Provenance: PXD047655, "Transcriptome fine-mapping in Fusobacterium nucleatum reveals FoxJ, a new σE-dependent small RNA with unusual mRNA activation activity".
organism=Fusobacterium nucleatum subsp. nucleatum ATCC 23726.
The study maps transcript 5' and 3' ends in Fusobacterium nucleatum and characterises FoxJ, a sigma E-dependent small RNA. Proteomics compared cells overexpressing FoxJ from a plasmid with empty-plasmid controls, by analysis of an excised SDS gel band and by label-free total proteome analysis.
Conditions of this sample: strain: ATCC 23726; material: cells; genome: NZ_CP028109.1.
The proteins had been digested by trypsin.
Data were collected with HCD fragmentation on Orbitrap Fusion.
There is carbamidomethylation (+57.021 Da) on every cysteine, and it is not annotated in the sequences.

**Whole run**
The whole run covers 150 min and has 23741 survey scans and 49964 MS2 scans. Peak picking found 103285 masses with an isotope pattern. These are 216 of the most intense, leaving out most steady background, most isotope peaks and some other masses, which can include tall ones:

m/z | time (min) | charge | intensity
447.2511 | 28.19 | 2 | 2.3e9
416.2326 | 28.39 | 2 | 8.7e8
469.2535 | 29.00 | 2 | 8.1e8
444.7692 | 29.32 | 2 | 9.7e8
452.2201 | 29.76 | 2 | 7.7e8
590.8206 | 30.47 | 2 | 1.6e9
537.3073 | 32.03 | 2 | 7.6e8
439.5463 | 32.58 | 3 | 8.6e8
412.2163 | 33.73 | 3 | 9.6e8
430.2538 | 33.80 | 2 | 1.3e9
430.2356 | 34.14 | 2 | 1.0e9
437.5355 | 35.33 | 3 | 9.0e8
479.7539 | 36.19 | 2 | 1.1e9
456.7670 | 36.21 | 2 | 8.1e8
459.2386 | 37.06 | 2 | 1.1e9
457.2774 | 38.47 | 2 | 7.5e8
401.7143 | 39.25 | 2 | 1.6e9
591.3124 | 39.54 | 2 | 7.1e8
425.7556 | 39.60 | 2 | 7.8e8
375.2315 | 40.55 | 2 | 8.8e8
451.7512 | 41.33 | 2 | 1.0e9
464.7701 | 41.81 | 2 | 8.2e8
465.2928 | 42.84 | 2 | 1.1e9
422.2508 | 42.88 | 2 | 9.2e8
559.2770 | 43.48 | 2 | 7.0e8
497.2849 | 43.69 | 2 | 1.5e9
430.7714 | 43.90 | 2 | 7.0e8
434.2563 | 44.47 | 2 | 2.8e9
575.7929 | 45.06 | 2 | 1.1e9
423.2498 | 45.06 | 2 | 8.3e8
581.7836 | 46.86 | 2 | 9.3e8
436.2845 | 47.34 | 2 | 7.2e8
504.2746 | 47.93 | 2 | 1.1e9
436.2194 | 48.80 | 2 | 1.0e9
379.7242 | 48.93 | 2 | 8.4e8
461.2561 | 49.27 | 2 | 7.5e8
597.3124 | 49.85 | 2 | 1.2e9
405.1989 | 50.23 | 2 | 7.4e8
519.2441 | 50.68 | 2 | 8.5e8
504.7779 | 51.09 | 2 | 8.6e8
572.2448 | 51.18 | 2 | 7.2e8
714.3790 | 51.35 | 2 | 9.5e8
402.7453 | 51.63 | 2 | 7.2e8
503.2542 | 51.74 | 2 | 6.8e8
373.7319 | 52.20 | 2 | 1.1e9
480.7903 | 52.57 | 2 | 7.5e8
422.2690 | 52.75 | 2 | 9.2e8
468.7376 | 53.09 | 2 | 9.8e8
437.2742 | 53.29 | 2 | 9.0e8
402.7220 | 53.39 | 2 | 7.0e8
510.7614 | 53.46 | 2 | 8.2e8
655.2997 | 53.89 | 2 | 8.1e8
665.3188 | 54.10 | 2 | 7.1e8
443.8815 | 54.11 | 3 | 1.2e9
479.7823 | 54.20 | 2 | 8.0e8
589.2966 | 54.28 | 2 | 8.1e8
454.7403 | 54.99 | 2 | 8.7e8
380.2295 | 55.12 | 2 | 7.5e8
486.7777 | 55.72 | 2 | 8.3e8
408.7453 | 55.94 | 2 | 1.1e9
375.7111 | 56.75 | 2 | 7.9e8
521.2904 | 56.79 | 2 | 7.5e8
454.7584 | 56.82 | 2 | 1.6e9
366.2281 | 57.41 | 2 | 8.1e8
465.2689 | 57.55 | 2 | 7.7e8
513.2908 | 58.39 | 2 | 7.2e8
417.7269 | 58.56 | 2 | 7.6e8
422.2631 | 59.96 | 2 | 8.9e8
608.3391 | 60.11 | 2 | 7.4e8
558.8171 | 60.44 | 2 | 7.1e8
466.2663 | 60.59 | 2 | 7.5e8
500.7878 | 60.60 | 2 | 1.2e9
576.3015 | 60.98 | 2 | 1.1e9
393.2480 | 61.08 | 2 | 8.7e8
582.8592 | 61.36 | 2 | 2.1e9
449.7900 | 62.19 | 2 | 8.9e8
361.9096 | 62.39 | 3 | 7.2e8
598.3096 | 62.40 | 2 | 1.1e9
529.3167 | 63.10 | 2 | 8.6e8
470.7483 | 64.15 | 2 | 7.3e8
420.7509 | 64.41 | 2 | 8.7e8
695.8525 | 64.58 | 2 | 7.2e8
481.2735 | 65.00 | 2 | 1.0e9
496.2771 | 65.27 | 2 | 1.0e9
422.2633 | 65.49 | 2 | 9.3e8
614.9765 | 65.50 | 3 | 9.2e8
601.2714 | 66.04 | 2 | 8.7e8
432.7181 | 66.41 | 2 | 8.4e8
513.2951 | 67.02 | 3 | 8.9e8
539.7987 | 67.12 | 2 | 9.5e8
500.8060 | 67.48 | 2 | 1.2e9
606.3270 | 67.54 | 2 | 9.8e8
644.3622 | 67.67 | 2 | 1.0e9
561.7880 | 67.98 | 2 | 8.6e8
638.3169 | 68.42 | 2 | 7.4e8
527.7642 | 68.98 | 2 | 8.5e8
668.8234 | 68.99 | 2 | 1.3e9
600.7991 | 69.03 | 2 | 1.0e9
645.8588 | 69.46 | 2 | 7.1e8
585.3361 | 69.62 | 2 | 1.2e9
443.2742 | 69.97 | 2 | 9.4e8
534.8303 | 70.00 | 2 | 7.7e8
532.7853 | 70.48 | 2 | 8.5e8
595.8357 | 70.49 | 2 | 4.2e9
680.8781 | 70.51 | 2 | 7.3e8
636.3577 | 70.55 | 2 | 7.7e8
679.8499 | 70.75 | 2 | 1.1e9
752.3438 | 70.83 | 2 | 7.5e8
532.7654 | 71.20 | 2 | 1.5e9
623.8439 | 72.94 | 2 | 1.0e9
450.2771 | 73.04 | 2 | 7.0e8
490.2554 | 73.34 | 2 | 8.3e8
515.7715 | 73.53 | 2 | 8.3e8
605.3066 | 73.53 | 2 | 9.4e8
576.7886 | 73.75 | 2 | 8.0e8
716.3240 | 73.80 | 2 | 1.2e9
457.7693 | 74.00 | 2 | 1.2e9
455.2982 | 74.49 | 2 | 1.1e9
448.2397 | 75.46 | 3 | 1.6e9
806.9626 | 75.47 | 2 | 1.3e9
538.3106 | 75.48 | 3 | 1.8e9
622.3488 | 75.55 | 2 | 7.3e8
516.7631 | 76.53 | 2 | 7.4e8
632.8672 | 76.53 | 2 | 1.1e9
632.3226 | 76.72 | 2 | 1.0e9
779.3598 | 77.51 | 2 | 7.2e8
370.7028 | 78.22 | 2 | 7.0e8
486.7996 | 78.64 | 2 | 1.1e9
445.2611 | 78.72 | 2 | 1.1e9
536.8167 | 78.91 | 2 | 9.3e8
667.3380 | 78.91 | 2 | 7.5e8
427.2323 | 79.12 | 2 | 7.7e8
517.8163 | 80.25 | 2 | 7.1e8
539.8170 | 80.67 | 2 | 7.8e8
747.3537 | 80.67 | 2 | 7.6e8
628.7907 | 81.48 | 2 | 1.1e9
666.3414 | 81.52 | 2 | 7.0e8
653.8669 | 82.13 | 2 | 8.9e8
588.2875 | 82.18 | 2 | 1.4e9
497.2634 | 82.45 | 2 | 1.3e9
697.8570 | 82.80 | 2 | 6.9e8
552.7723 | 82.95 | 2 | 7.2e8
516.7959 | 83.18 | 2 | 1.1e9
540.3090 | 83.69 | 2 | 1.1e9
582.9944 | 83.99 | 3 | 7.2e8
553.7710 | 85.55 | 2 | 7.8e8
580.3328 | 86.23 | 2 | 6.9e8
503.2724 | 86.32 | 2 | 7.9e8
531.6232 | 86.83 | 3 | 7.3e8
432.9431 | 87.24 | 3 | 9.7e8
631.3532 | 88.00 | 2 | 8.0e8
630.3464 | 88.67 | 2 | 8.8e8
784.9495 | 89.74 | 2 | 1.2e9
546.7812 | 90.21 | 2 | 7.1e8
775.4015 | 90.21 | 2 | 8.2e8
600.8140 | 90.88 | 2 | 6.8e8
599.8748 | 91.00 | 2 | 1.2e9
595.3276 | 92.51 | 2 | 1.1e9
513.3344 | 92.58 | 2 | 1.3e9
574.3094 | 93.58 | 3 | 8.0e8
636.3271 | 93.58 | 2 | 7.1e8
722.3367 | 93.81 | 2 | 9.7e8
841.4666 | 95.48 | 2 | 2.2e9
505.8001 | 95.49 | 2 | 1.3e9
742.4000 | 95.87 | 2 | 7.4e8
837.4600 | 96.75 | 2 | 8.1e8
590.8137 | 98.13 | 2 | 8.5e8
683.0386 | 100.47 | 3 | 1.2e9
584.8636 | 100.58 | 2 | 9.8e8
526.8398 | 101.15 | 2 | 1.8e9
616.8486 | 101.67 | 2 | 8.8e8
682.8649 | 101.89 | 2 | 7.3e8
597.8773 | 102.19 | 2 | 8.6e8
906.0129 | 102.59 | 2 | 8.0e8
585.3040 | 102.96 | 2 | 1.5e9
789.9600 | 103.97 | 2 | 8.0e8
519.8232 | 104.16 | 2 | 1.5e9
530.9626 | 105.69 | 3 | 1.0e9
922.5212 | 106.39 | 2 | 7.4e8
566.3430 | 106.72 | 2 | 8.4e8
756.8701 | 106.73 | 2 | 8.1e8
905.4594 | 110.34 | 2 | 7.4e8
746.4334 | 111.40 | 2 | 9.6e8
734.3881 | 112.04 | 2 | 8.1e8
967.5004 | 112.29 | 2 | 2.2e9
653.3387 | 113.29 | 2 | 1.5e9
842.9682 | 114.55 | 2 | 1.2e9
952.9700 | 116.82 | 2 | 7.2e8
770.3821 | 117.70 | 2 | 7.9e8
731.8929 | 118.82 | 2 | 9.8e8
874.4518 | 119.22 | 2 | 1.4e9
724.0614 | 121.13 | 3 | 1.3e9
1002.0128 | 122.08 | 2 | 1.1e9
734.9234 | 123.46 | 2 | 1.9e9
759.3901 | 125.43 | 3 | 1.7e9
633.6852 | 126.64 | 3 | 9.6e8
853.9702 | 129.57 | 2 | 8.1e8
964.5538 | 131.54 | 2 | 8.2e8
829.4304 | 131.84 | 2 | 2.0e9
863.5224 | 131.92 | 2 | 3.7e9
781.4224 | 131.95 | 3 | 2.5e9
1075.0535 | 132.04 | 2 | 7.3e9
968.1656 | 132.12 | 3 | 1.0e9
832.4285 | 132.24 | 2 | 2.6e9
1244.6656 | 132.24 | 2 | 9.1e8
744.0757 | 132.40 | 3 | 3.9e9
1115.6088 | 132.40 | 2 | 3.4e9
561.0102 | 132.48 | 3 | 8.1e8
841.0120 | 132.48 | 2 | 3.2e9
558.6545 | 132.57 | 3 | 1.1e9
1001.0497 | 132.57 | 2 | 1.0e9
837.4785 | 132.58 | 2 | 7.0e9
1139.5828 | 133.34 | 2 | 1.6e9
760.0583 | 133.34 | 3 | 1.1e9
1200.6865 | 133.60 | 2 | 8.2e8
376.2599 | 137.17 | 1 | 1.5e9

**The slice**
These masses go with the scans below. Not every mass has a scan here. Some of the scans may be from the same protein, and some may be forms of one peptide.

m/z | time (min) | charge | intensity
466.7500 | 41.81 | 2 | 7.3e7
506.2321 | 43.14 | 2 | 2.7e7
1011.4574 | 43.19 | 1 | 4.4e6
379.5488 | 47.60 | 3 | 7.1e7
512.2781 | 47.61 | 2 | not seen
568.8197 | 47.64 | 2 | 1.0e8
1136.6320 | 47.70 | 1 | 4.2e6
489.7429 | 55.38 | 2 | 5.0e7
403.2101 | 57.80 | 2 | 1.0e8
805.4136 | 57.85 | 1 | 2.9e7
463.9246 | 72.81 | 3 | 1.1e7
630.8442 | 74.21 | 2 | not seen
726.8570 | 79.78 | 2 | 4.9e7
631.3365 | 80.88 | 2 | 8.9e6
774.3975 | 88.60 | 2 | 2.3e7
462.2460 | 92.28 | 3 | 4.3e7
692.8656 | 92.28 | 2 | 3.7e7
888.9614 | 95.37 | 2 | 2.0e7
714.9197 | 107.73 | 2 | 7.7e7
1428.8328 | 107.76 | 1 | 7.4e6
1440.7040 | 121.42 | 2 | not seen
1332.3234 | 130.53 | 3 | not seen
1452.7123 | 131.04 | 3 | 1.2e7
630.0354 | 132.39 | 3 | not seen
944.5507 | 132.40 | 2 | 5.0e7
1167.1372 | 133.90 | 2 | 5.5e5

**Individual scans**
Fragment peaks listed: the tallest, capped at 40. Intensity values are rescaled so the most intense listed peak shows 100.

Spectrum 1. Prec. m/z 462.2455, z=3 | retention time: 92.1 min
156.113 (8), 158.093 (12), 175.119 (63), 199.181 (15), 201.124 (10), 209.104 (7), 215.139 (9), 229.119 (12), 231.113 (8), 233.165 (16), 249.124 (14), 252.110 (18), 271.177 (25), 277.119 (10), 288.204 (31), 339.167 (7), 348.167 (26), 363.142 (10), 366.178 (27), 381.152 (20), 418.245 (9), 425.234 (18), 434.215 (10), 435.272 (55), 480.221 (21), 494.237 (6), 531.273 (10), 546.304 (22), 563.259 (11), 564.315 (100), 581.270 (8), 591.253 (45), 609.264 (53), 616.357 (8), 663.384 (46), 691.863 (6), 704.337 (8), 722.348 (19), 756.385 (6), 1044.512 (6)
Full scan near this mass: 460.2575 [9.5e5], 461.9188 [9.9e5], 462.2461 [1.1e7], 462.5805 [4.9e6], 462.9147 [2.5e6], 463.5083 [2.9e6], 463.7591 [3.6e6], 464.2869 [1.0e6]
Assigned peaks:
- y4, 564.315
- y1, 175.119
- y3, 435.272
- b5, 609.264
- y5, 663.384
- b5-H2O, 591.253
- y2, 288.204
- b3, 366.178
- b3-H2O, 348.167
- y2-NH3, 271.177
- y4-H2O, 546.304
- b4, 480.221
- int HNE, 381.152
- b6, 722.348
- int HN, 252.110
- int EF-CO, 249.124
- y1-NH3, 158.093
- b2, 229.119
- a2, 201.124
- int EF, 277.119
- int HNE-H2O, 363.142
- y3-NH3, 418.245
- b6-H2O, 704.337
- a5, 581.270
- int HNEL, 494.237
Peptide call: EVHNELVEFLR
Certainty: almost certain, 99%
Alternative assignments: none close
Protein: NH(3)-dependent NAD(+) synthetase (nadE, Q8REA7)

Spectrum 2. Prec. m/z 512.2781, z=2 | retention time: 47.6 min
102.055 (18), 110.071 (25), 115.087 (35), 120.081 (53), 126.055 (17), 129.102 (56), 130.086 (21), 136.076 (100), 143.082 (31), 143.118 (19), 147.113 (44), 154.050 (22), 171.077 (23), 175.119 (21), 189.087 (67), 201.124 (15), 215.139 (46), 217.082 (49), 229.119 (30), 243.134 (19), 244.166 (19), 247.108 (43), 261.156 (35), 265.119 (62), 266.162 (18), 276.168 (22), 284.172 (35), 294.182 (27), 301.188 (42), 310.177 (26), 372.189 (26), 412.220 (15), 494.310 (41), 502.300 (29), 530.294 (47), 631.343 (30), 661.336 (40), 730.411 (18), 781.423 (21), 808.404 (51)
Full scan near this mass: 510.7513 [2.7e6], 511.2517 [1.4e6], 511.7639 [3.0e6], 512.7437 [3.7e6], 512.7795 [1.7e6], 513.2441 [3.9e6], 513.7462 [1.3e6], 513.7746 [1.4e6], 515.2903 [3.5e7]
Assigned peaks:
- y1-H2O, 129.102
- a2, 215.139
- y1, 147.113
- y4, 494.310
- y2, 284.172
- immonium H, 110.071
- y7, 781.423
- y1-NH3, 130.086
- b2, 243.134
- y2-H2O, 266.162
- immonium E, 102.055
Peptide call: IEDTAPLHK
Certainty: almost certain, 98%
Alternative assignments: none close
Protein: Phosphate/phosphite/phosphonate ABC transporter, periplasmic binding protein (phnD, D5RCG2)

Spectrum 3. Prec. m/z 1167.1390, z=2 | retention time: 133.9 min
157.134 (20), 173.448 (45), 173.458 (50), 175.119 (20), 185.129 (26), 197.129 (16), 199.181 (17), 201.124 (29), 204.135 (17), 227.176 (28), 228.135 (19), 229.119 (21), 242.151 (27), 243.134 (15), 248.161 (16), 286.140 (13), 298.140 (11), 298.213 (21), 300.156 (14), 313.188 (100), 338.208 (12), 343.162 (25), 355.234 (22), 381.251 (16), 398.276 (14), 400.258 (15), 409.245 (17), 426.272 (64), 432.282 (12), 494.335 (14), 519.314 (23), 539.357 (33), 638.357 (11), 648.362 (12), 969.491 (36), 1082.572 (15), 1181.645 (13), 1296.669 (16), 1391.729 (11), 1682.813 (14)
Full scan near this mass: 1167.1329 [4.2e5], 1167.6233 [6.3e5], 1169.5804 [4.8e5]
Assigned peaks:
- b3, 313.188
- b4, 426.272
- y9, 969.491
- b5, 539.357
- int LL, 227.176
- int LQ, 242.151
- b2, 185.129
- y5, 519.314
- int LQL, 355.234
- a2, 157.134
- int IN, 228.135
- b4-NH3, 409.245
- int LL-CO, 199.181
- y12, 1296.669
- y2, 248.161
- y10, 1082.572
- a4, 398.276
- y11, 1181.645
- y4, 432.282
- y6, 648.362
Peptide call: ALQLLINGDVDVIGTYESAITK
Certainty: almost certain, 99%
Alternative assignments: none close
Protein: Phosphate/phosphite/phosphonate ABC transporter, periplasmic binding protein (phnD, D5RCG2)

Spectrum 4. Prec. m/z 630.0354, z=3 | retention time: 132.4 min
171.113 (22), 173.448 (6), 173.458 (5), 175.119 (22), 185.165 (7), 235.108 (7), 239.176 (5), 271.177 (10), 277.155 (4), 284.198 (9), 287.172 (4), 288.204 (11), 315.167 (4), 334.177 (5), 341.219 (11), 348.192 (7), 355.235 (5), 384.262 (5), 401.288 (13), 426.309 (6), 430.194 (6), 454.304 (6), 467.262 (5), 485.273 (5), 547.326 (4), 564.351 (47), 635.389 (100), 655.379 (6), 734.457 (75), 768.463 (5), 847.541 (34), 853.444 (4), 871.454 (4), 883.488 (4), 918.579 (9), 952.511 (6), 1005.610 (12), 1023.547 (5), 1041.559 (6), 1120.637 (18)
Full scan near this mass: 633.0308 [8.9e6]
Assigned peaks:
- y5, 635.389
- y6, 734.457
- y4, 564.351
- y7, 847.541
- y1, 175.119
- b2, 171.113
- y10, 1120.637
- y3, 401.288
- y9, 1005.610
- b4, 341.219
- y2, 288.204
- y2-NH3, 271.177
- y8, 918.579
- b3, 284.198
- int AY, 235.108
- int AYL, 348.192
- b8, 655.379
- b11-H2O, 952.511
- b12, 1041.559
- b5, 454.304
- a5, 426.309
- y3-NH3, 384.262
- b9, 768.463
- b12-H2O, 1023.547
- int ALVA, 355.235
- int VAY, 334.177
- b10, 883.488
- int GLSG, 315.167
- int YL, 277.155
- y4-NH3, 547.326
Peptide call: AVLGLSGGIDSALVAYLLR
Certainty: almost certain, 99%
Alternative assignments: none close
Protein: NH(3)-dependent NAD(+) synthetase (nadE, Q8REA7)

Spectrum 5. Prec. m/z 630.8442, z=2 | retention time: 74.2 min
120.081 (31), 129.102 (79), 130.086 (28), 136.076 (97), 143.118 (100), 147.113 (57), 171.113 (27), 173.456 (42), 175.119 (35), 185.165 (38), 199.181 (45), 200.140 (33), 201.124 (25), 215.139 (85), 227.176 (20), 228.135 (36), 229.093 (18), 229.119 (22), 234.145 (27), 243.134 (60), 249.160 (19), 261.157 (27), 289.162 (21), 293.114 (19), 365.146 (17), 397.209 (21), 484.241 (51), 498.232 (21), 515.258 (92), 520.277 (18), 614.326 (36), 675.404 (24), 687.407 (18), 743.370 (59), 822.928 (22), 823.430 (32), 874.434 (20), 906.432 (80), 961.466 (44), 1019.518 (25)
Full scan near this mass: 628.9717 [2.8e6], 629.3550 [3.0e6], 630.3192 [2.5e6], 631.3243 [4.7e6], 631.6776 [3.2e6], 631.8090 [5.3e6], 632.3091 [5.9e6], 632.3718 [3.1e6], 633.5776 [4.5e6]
Assigned peaks:
- y1-H2O, 129.102
- y1, 147.113
- y1-NH3, 130.086
- y2, 261.157
- y6, 675.404
Peptide call: NGTEALLTSINK
Certainty: highly likely, 90%
Alternative assignments: none close
Protein: Phosphate/phosphite/phosphonate ABC transporter, periplasmic binding protein (phnD, D5RCG2)
Probable co-eluting peptide: GIMSYNLSYSK, 2+, precursor 631.81. Ions: b2 171.113, y2 234.145, y3 397.209, y4 484.241, y7 874.434, y8 961.466

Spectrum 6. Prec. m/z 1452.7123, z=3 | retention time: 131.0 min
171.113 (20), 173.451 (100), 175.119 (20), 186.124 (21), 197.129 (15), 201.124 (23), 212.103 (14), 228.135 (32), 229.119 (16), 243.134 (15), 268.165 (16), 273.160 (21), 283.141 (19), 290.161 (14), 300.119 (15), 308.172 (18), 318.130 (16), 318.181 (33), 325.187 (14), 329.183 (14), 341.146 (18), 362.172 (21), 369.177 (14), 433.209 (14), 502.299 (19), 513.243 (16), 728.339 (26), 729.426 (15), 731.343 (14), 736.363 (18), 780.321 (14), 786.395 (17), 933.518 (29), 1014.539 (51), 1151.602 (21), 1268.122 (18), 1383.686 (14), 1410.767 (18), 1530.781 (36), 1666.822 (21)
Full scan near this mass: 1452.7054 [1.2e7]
Assigned peaks:
- b3, 318.181
- b2, 171.113
- y5, 513.243
- y7, 731.343
Peptide call: VAFVDPSSTSGYIFPAVILM[Oxidation]DHGINVEQDITYQFAGGHDK picked at isotope +1
Certainty: about even, 45%
Alternative assignments: VAFVDPSSTSGYIFPAVILM[Oxidation]DHGINIDQDITYQFAGGHDK picked at isotope +1 (less likely, 10%)
Protein: Phosphate/phosphite/phosphonate ABC transporter, periplasmic binding protein (phnD, D5RCG2), if the peptide is right

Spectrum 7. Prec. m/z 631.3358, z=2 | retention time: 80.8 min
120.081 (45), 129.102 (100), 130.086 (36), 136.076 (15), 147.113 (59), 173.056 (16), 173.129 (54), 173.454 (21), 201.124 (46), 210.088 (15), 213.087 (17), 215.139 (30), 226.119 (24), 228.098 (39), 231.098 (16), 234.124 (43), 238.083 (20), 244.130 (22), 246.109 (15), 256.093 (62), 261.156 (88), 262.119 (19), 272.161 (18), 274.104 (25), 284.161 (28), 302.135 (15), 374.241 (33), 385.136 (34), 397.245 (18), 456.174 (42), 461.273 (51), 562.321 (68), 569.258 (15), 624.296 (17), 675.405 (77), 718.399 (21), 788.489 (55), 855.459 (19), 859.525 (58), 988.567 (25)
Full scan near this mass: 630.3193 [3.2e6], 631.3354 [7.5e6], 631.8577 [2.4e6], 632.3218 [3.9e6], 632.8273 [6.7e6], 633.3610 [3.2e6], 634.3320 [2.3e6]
Relative to scan 5, this peptide measures about 0.98 Da heavier. Recurring here: that scan's y1, y2 and y6.
Assigned peaks:
- y1-H2O, 129.102
- y2, 261.156
- y6, 675.405
- y5, 562.321
- b3-H2O, 256.093
- y1, 147.113
- y8, 859.525
- y7, 788.489
- int SI-CO, 173.129
- y4, 461.273
- int SI, 201.124
- b5-H2O, 456.174
- y1-NH3, 130.086
- b4-H2O, 385.136
- y3, 374.241
- int LT, 215.139
- b3, 274.104
- y9, 988.567
- y2-NH3, 244.130
- int TE-H2O, 213.087
- int TE, 231.098
- b2, 173.056
- int TEA, 302.135
- b6-H2O, 569.258
- a3, 246.109
Peptide call: N[Deamidated]GTEALLTSINK
Certainty: almost certain, 99%
Alternative assignments: none close
Protein: Phosphate/phosphite/phosphonate ABC transporter, periplasmic binding protein (phnD, D5RCG2)

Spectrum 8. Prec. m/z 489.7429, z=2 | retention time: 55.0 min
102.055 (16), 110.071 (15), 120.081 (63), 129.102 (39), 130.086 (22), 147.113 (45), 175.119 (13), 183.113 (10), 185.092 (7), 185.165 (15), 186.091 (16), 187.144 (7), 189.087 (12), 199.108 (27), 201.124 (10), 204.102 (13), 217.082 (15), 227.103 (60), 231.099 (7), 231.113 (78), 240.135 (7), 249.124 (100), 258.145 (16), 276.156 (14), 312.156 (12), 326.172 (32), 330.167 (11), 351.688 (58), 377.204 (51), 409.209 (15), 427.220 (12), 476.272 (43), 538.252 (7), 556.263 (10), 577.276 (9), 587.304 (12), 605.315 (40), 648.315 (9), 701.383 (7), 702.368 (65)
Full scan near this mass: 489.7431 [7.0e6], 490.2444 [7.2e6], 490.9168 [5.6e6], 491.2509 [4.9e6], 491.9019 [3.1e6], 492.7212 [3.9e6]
Assigned peaks:
- a2, 249.124
- y6, 702.368
- immonium F, 120.081
- int PE, 227.103
- y6++, 351.688
- y3, 377.204
- y1, 147.113
- y4, 476.272
- y5, 605.315
- y1-H2O, 129.102
- int PEV, 326.172
- int PE-CO, 199.108
- y1-NH3, 130.086
- y2-H2O, 258.145
- a1, 102.055
- y2, 276.156
- int PEVT, 427.220
- int EVT-H2O, 312.156
- y5-H2O, 587.304
- int EVT, 330.167
- int PEVTE, 556.263
- int VT-H2O, 183.113
- int VT, 201.124
- int TE, 231.099
Peptide call: EFPEVTEK
Certainty: almost certain, 99%
Alternative assignments: none close
Protein: Phosphate/phosphite/phosphonate ABC transporter, periplasmic binding protein (phnD, D5RCG2)

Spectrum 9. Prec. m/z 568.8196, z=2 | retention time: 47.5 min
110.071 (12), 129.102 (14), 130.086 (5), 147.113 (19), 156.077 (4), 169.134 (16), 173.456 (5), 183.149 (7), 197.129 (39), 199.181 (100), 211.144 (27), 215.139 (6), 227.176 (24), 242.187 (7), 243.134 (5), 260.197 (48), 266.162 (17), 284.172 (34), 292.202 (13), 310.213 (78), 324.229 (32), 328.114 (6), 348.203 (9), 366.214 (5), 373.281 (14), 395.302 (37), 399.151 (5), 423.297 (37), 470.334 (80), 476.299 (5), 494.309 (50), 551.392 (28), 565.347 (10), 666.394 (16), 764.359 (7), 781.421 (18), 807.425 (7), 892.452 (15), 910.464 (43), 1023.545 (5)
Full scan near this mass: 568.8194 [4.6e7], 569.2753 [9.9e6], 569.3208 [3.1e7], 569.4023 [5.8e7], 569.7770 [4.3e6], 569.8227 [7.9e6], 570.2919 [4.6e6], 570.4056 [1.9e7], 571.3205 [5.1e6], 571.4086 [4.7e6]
Relative to scan 2, the neutral mass is about 113.08 Da heavier. Shared peaks include scan 2's y1, y2, y4 and y7.
Assigned peaks:
- a2, 199.181
- y4, 494.309
- y8, 910.464
- y2, 284.172
- b2, 227.176
- y1, 147.113
- y7, 781.421
- y2-H2O, 266.162
- y6, 666.394
- y8-H2O, 892.452
- y1-H2O, 129.102
- immonium H, 110.071
- y5, 565.347
- int PLH, 348.203
- y1-NH3, 130.086
- y9, 1023.545
- y4-H2O, 476.299
Peptide call: LIEDTAPLHK
Certainty: almost certain, 99%
Alternative assignments: none close
Protein: Phosphate/phosphite/phosphonate ABC transporter, periplasmic binding protein (phnD, D5RCG2)

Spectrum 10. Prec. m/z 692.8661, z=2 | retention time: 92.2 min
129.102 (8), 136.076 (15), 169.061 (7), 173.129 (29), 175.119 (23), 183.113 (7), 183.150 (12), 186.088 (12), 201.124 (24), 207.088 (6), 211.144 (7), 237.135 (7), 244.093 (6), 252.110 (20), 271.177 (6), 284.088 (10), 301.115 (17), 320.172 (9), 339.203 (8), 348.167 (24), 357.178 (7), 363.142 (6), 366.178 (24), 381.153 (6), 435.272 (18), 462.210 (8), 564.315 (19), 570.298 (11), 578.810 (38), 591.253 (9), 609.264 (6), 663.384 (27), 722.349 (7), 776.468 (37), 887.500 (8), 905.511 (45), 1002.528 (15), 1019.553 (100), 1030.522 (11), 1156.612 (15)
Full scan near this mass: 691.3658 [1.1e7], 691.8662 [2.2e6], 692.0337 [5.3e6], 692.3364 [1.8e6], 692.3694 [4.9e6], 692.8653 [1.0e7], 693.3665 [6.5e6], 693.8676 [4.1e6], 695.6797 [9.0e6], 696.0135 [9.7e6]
The same neutral mass as scan 1, at another charge and at about the same time. Recurring here: scan 1's b3, b5, b6, y1, y3, y4 and y5.
Assigned peaks:
- y8, 1019.553
- y7, 905.511
- y9++, 578.810
- y6, 776.468
- y5, 663.384
- a2, 201.124
- b3, 366.178
- b3-H2O, 348.167
- y1, 175.119
- int HN, 252.110
- y4, 564.315
- y3, 435.272
- y9, 1156.612
- y8-NH3, 1002.528
- y9-NH3++, 570.298
- b5-H2O, 591.253
- y7-H2O, 887.500
- b4-H2O, 462.210
- int VH, 237.135
- b6, 722.349
- int NEL, 357.178
- int HNE, 381.153
- int NE, 244.093
- y2-NH3, 271.177
- int HNE-H2O, 363.142
- b5, 609.264
Peptide call: EVHNELVEFLR
Certainty: almost certain, 99%
Alternative assignments: none close
Protein: NH(3)-dependent NAD(+) synthetase (nadE, Q8REA7)

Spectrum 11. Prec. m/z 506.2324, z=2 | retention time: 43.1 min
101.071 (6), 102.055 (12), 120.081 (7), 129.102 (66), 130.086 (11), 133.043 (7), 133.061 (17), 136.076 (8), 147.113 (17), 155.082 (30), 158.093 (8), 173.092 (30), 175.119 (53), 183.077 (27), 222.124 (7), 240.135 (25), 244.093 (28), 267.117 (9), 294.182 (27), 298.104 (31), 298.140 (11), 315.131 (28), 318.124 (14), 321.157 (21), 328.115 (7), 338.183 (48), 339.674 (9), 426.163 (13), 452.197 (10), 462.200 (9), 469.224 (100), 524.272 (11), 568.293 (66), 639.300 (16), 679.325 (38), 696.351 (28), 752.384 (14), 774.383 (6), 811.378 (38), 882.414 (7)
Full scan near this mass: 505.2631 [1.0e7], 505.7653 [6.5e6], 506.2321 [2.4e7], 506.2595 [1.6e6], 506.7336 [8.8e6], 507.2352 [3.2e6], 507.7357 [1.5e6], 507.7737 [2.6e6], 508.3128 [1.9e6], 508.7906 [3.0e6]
Assigned peaks:
- y3, 469.224
- y4, 568.293
- y1, 175.119
- y2, 338.183
- y5-NH3, 679.325
- y6, 811.378
- b3-H2O, 298.104
- a2, 173.092
- int ADQ, 315.131
- int DQ, 244.093
- y5, 696.351
- b2-H2O, 183.077
- y2-NH3, 321.157
- b4-H2O, 426.163
- a1, 102.055
- y3-NH3, 452.197
- immonium Y, 136.076
- y1-NH3, 158.093
- y7, 882.414
- immonium Q, 101.071
Peptide call: EADQVMYR
Certainty: almost certain, 99%
Alternative assignments: none close
Protein: NH(3)-dependent NAD(+) synthetase (nadE, Q8REA7)

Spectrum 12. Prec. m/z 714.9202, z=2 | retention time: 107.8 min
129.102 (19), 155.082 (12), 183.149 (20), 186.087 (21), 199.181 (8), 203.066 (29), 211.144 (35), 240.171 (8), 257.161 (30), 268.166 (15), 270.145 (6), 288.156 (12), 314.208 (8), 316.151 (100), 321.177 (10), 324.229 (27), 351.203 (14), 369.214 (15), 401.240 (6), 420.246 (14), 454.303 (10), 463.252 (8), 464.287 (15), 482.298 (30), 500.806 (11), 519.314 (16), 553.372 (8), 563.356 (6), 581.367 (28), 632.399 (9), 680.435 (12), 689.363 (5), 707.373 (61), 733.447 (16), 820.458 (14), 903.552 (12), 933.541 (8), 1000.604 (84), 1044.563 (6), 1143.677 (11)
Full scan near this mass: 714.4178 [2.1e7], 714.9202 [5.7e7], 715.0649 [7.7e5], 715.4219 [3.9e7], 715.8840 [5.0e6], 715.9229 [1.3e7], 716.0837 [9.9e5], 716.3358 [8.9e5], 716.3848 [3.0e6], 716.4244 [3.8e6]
Assigned peaks:
- b3, 316.151
- y10, 1000.604
- int PGITL, 482.298
- b2, 203.066
- int PGITLV, 581.367
- int LIP, 324.229
- y1-H2O, 129.102
- y7, 733.447
- y5, 519.314
- int IPG, 268.166
- int PGIT, 369.214
- y4, 420.246
- y9, 903.552
- a3, 288.156
- y10++, 500.806
- y3, 321.177
- y6, 632.399
- int TLV, 314.208
Peptide call: SDLIPGITLVVSSK
Certainty: almost certain, 99%
Alternative assignments: none close
Protein: Phosphate/phosphite/phosphonate ABC transporter, periplasmic binding protein (phnD, D5RCG2)
Probable co-eluting peptide: AGGVPLIIPFTTNK, 2+, precursor 714.42. Ions: b3 186.087, y4 463.252, y6 707.373, y7 820.458, y8 933.541, y10 1143.677

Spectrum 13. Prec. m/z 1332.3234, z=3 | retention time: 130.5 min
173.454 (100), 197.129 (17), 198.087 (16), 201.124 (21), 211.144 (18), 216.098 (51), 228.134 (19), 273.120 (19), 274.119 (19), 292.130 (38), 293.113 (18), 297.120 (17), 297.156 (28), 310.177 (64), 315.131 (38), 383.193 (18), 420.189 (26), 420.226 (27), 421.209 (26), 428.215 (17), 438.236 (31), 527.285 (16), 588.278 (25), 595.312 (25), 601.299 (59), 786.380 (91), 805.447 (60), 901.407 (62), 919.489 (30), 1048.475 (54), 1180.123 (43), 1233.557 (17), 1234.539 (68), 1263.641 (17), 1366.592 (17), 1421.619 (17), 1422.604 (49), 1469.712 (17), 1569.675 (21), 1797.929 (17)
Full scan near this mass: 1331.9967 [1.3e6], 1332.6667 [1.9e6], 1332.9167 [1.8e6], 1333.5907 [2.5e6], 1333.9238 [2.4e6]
Assigned peaks:
- y2, 310.177
- y7, 805.447
- a2, 216.098
- b3, 315.131
- y8, 919.489
- int LGYS, 421.209
- y5, 595.312
- int PIGD, 383.193
- b3-H2O, 297.120
- y11, 1263.641
- b4, 428.215
- b5, 527.285
Peptide call: ENALVVGTSNKTEIYLGYSTQFGDAACALNPIGDLYK picked at isotope +2
Certainty: less likely, 25%
Alternative assignments: ENALVVGTSN[Deamidated]KTEIYLGYSTQFGDAACALNPIGDLYK picked at isotope +1 (less likely, 20%); ENALVVGTSNKTEIYLGYSTQ[Deamidated]FGDAACALNPIGDLYK picked at isotope +1 (less likely, 10%)
Protein: NH(3)-dependent NAD(+) synthetase (nadE, Q8REA7), if the peptide is right

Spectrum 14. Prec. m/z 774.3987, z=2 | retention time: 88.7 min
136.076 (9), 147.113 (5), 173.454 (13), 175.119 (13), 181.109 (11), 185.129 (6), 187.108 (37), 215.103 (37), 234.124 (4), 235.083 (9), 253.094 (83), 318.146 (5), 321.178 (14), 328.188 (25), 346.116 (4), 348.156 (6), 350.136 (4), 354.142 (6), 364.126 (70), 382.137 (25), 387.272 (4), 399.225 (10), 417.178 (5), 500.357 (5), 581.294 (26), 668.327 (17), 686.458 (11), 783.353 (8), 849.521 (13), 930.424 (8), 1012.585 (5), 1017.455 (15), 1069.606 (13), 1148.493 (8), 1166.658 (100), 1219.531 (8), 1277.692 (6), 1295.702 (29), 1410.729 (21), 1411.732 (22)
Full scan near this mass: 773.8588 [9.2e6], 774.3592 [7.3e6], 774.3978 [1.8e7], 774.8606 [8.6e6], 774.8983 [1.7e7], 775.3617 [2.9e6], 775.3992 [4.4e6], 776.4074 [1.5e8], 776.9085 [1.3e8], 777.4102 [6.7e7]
Assigned peaks:
- y10, 1166.658
- b2, 253.094
- b3-H2O, 364.126
- int SV, 187.108
- y11, 1295.702
- b3, 382.137
- y12 M+1, 1411.732
- y12, 1410.729
- y7, 849.521
- y9, 1069.606
- y1, 175.119
- y6, 686.458
- immonium Y, 136.076
- b2-H2O, 235.083
- y11-H2O, 1277.692
- a3, 354.142
- y8, 1012.585
- int PGY, 318.146
- y4, 500.357
- y3, 387.272
Peptide call: HDEPGYYSVLLVR
Certainty: almost certain, 99%
Alternative assignments: none close
Protein: Phosphate/phosphite/phosphonate ABC transporter, periplasmic binding protein (phnD, D5RCG2)
Probable co-eluting peptide: DVIAMSFDSPYSSK, 2+, precursor 773.86. Ions: y1 147.113, b2 215.103, y3 321.178, b3 328.188, b4 399.225, y5 581.294, y6 668.327, y7 783.353, y8 930.424, y9 1017.455, y10 1148.493, y11 1219.531

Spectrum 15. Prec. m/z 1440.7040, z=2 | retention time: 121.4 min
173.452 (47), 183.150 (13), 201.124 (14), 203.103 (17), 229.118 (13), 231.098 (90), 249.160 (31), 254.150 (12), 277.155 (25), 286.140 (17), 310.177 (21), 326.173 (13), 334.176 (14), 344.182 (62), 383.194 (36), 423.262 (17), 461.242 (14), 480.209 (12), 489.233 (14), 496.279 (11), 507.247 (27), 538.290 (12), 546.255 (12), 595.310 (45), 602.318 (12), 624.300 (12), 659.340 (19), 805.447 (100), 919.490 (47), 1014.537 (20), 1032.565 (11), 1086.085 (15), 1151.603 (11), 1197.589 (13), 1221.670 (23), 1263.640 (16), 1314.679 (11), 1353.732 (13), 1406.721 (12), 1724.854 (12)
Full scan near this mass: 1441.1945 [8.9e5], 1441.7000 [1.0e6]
Assigned peaks:
- y7, 805.447
- b2, 231.098
- b3, 344.182
- y8, 919.490
- y5, 595.310
- int PIGD, 383.194
- int IY-CO, 249.160
- b4, 507.247
- int IY, 277.155
- y2, 310.177
- b6-H2O, 659.340
- y3, 423.262
- int IGD, 286.140
- a2, 203.103
- y11, 1263.640
- int YLG, 334.176
- b4-H2O, 489.233
- int DL-CO, 201.124
- b3-H2O, 326.173
- int DL, 229.118
- b5-H2O, 602.318
- y4, 538.290
- int YSTQ, 480.209
- y9, 1032.565
- int PIGDL, 496.279
Peptide call: TEIYLGYSTQFGDAACALNPIGDLYK
Certainty: highly likely, 90%
Alternative assignments: none close
Protein: NH(3)-dependent NAD(+) synthetase (nadE, Q8REA7)

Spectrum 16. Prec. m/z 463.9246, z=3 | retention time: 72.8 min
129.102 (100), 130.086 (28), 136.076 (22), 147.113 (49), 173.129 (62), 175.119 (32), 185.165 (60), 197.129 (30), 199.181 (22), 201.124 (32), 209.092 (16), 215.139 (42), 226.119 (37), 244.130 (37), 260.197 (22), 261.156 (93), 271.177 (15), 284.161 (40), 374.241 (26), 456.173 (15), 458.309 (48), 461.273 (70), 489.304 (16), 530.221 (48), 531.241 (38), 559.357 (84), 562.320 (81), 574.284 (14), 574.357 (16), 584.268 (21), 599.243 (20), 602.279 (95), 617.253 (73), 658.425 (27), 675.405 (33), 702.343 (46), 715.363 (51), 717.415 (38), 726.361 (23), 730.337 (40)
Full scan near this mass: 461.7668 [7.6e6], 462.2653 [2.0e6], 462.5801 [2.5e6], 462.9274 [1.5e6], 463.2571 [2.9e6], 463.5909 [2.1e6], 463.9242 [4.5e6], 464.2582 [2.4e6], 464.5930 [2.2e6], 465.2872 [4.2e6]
Assigned peaks:
- y1-H2O, 129.102
- b6, 602.279
- y2, 261.156
- y5, 562.320
- y4, 461.273
- b7, 715.363
- y1, 147.113
- b5, 531.241
- b2, 244.130
- b2-H2O, 226.119
- y6, 675.405
- y1-NH3, 130.086
- y3, 374.241
- b6-H2O, 584.268
- a6, 574.284
Peptide call: KN[Deamidated]GTEALLTSINK
Certainty: about even, 45%
Alternative assignments: none close
Protein: Phosphate/phosphite/phosphonate ABC transporter, periplasmic binding protein (phnD, D5RCG2), if the peptide is right

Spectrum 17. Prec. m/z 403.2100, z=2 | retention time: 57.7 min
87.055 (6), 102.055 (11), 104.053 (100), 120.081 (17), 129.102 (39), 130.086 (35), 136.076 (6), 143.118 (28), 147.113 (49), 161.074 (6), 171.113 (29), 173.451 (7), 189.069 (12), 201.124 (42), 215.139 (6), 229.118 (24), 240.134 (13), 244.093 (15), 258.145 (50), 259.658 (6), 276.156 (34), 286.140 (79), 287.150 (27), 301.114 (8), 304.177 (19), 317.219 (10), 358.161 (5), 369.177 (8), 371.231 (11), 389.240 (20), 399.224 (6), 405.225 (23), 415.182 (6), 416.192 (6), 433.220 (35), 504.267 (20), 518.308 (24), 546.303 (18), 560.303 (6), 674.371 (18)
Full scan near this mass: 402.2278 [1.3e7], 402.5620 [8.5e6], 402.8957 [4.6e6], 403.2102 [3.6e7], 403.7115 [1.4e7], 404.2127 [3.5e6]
Assigned peaks:
- immonium M, 104.053
- int GID, 286.140
- y2-H2O, 258.145
- y1, 147.113
- int ID-CO, 201.124
- y1-H2O, 129.102
- y1-NH3, 130.086
- y2, 276.156
- int GI, 171.113
- int GI-CO, 143.118
- int ID, 229.118
- y3, 389.240
- y4, 504.267
- y6, 674.371
- b2, 189.069
- immonium E, 102.055
- y3-H2O, 371.231
- int GIDI, 399.224
- a2, 161.074
- int DIE, 358.161
Peptide call: MGIDIEK
Certainty: almost certain, 99%
Alternative assignments: none close
Protein: Phosphate/phosphite/phosphonate ABC transporter, periplasmic binding protein (phnD, D5RCG2)
Probable co-eluting peptide: FRELVNEGLK, 3+, precursor 402.23. Ions: b2 304.177, y3 317.219, b3 433.220, b4 546.303, y5 560.303

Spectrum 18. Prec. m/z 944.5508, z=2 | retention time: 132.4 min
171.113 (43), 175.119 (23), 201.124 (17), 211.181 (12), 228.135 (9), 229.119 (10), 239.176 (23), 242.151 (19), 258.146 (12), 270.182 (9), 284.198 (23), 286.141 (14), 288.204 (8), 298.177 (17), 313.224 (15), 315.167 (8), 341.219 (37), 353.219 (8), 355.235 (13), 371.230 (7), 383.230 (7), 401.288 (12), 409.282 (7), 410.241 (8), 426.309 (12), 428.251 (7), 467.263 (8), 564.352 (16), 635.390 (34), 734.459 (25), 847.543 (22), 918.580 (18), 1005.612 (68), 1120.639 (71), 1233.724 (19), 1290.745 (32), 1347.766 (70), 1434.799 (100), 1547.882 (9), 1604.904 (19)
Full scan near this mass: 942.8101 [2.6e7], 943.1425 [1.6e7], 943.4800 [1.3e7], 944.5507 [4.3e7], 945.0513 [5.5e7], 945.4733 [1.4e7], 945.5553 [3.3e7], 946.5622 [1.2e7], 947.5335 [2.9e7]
The same neutral mass as scan 4, in a different charge state and at about the same time. The peaks in common include that scan's y3, y4, y5, y6, y7, y8, y9 and y10.
Assigned peaks:
- y14, 1434.799
- y10, 1120.639
- y13, 1347.766
- y9, 1005.612
- b2, 171.113
- b4, 341.219
- y5, 635.390
- y12, 1290.745
- y6, 734.459
- b3, 284.198
- y1, 175.119
- y7, 847.543
- y16, 1604.904
- y11, 1233.724
- y8, 918.580
- int LS, 201.124
- y4, 564.352
- a4, 313.224
- int GID, 286.141
- int ALVA, 355.235
- int GLS, 258.146
- y3, 401.288
- int ID, 229.119
- y15, 1547.882
- int GGI, 228.135
- int VLG, 270.182
- int GLSG, 315.167
- y2, 288.204
- int LGLS, 371.230
Peptide call: AVLGLSGGIDSALVAYLLR
Certainty: almost certain, 99%
Alternative assignments: none close
Protein: NH(3)-dependent NAD(+) synthetase (nadE, Q8REA7)

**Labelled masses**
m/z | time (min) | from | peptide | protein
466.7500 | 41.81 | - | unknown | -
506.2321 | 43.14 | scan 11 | EADQVMYR | nadE
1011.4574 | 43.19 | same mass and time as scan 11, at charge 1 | EADQVMYR | nadE
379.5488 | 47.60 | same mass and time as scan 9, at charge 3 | LIEDTAPLHK | phnD
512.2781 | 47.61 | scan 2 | IEDTAPLHK | phnD
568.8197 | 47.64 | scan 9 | LIEDTAPLHK | phnD
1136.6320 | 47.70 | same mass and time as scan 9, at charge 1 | LIEDTAPLHK | phnD
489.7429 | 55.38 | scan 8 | EFPEVTEK | phnD
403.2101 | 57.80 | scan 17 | MGIDIEK | phnD
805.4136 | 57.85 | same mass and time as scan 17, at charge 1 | MGIDIEK | phnD
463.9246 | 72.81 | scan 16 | KN[Deamidated]GTEALLTSINK (only a guess) | phnD, if the peptide is right
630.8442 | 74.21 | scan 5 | NGTEALLTSINK | phnD
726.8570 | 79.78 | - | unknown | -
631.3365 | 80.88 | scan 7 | N[Deamidated]GTEALLTSINK | phnD
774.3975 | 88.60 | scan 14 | HDEPGYYSVLLVR | phnD
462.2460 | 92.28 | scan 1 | EVHNELVEFLR | nadE
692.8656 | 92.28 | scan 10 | EVHNELVEFLR | nadE
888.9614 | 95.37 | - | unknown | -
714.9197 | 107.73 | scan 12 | SDLIPGITLVVSSK | phnD
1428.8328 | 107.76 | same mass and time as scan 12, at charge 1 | SDLIPGITLVVSSK | phnD
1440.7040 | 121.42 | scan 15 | TEIYLGYSTQFGDAACALNPIGDLYK | nadE
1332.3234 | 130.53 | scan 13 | ENALVVGTSNKTEIYLGYSTQFGDAACALNPIGDLYK picked at isotope +2 (only a guess) | nadE, if the peptide is right
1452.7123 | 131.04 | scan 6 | VAFVDPSSTSGYIFPAVILM[Oxidation]DHGINVEQDITYQFAGGHDK picked at isotope +1 (only a guess) | phnD, if the peptide is right
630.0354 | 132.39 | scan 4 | AVLGLSGGIDSALVAYLLR | nadE
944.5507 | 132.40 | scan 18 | AVLGLSGGIDSALVAYLLR | nadE
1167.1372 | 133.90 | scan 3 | ALQLLINGDVDVIGTYESAITK | phnD

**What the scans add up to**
- Scans 1, 4, 10, 11, 15 and 18: 4 peptides of NH(3)-dependent NAD(+) synthetase (nadE, Q8REA7). These scans cover residues 10-20, 31-49, 140-165 and 206-213 of its 258 residues. Scan 13 may belong here too.
- Scans 2, 3, 5, 7, 8, 9, 12, 14 and 17: 8 peptides of Phosphate/phosphite/phosphonate ABC transporter, periplasmic binding protein (phnD, D5RCG2). These scans cover residues 42-51, 98-122, 178-199, 203-210, 217-230 and 283-289 of its 291 residues. Scans 6 and 16 may belong here too.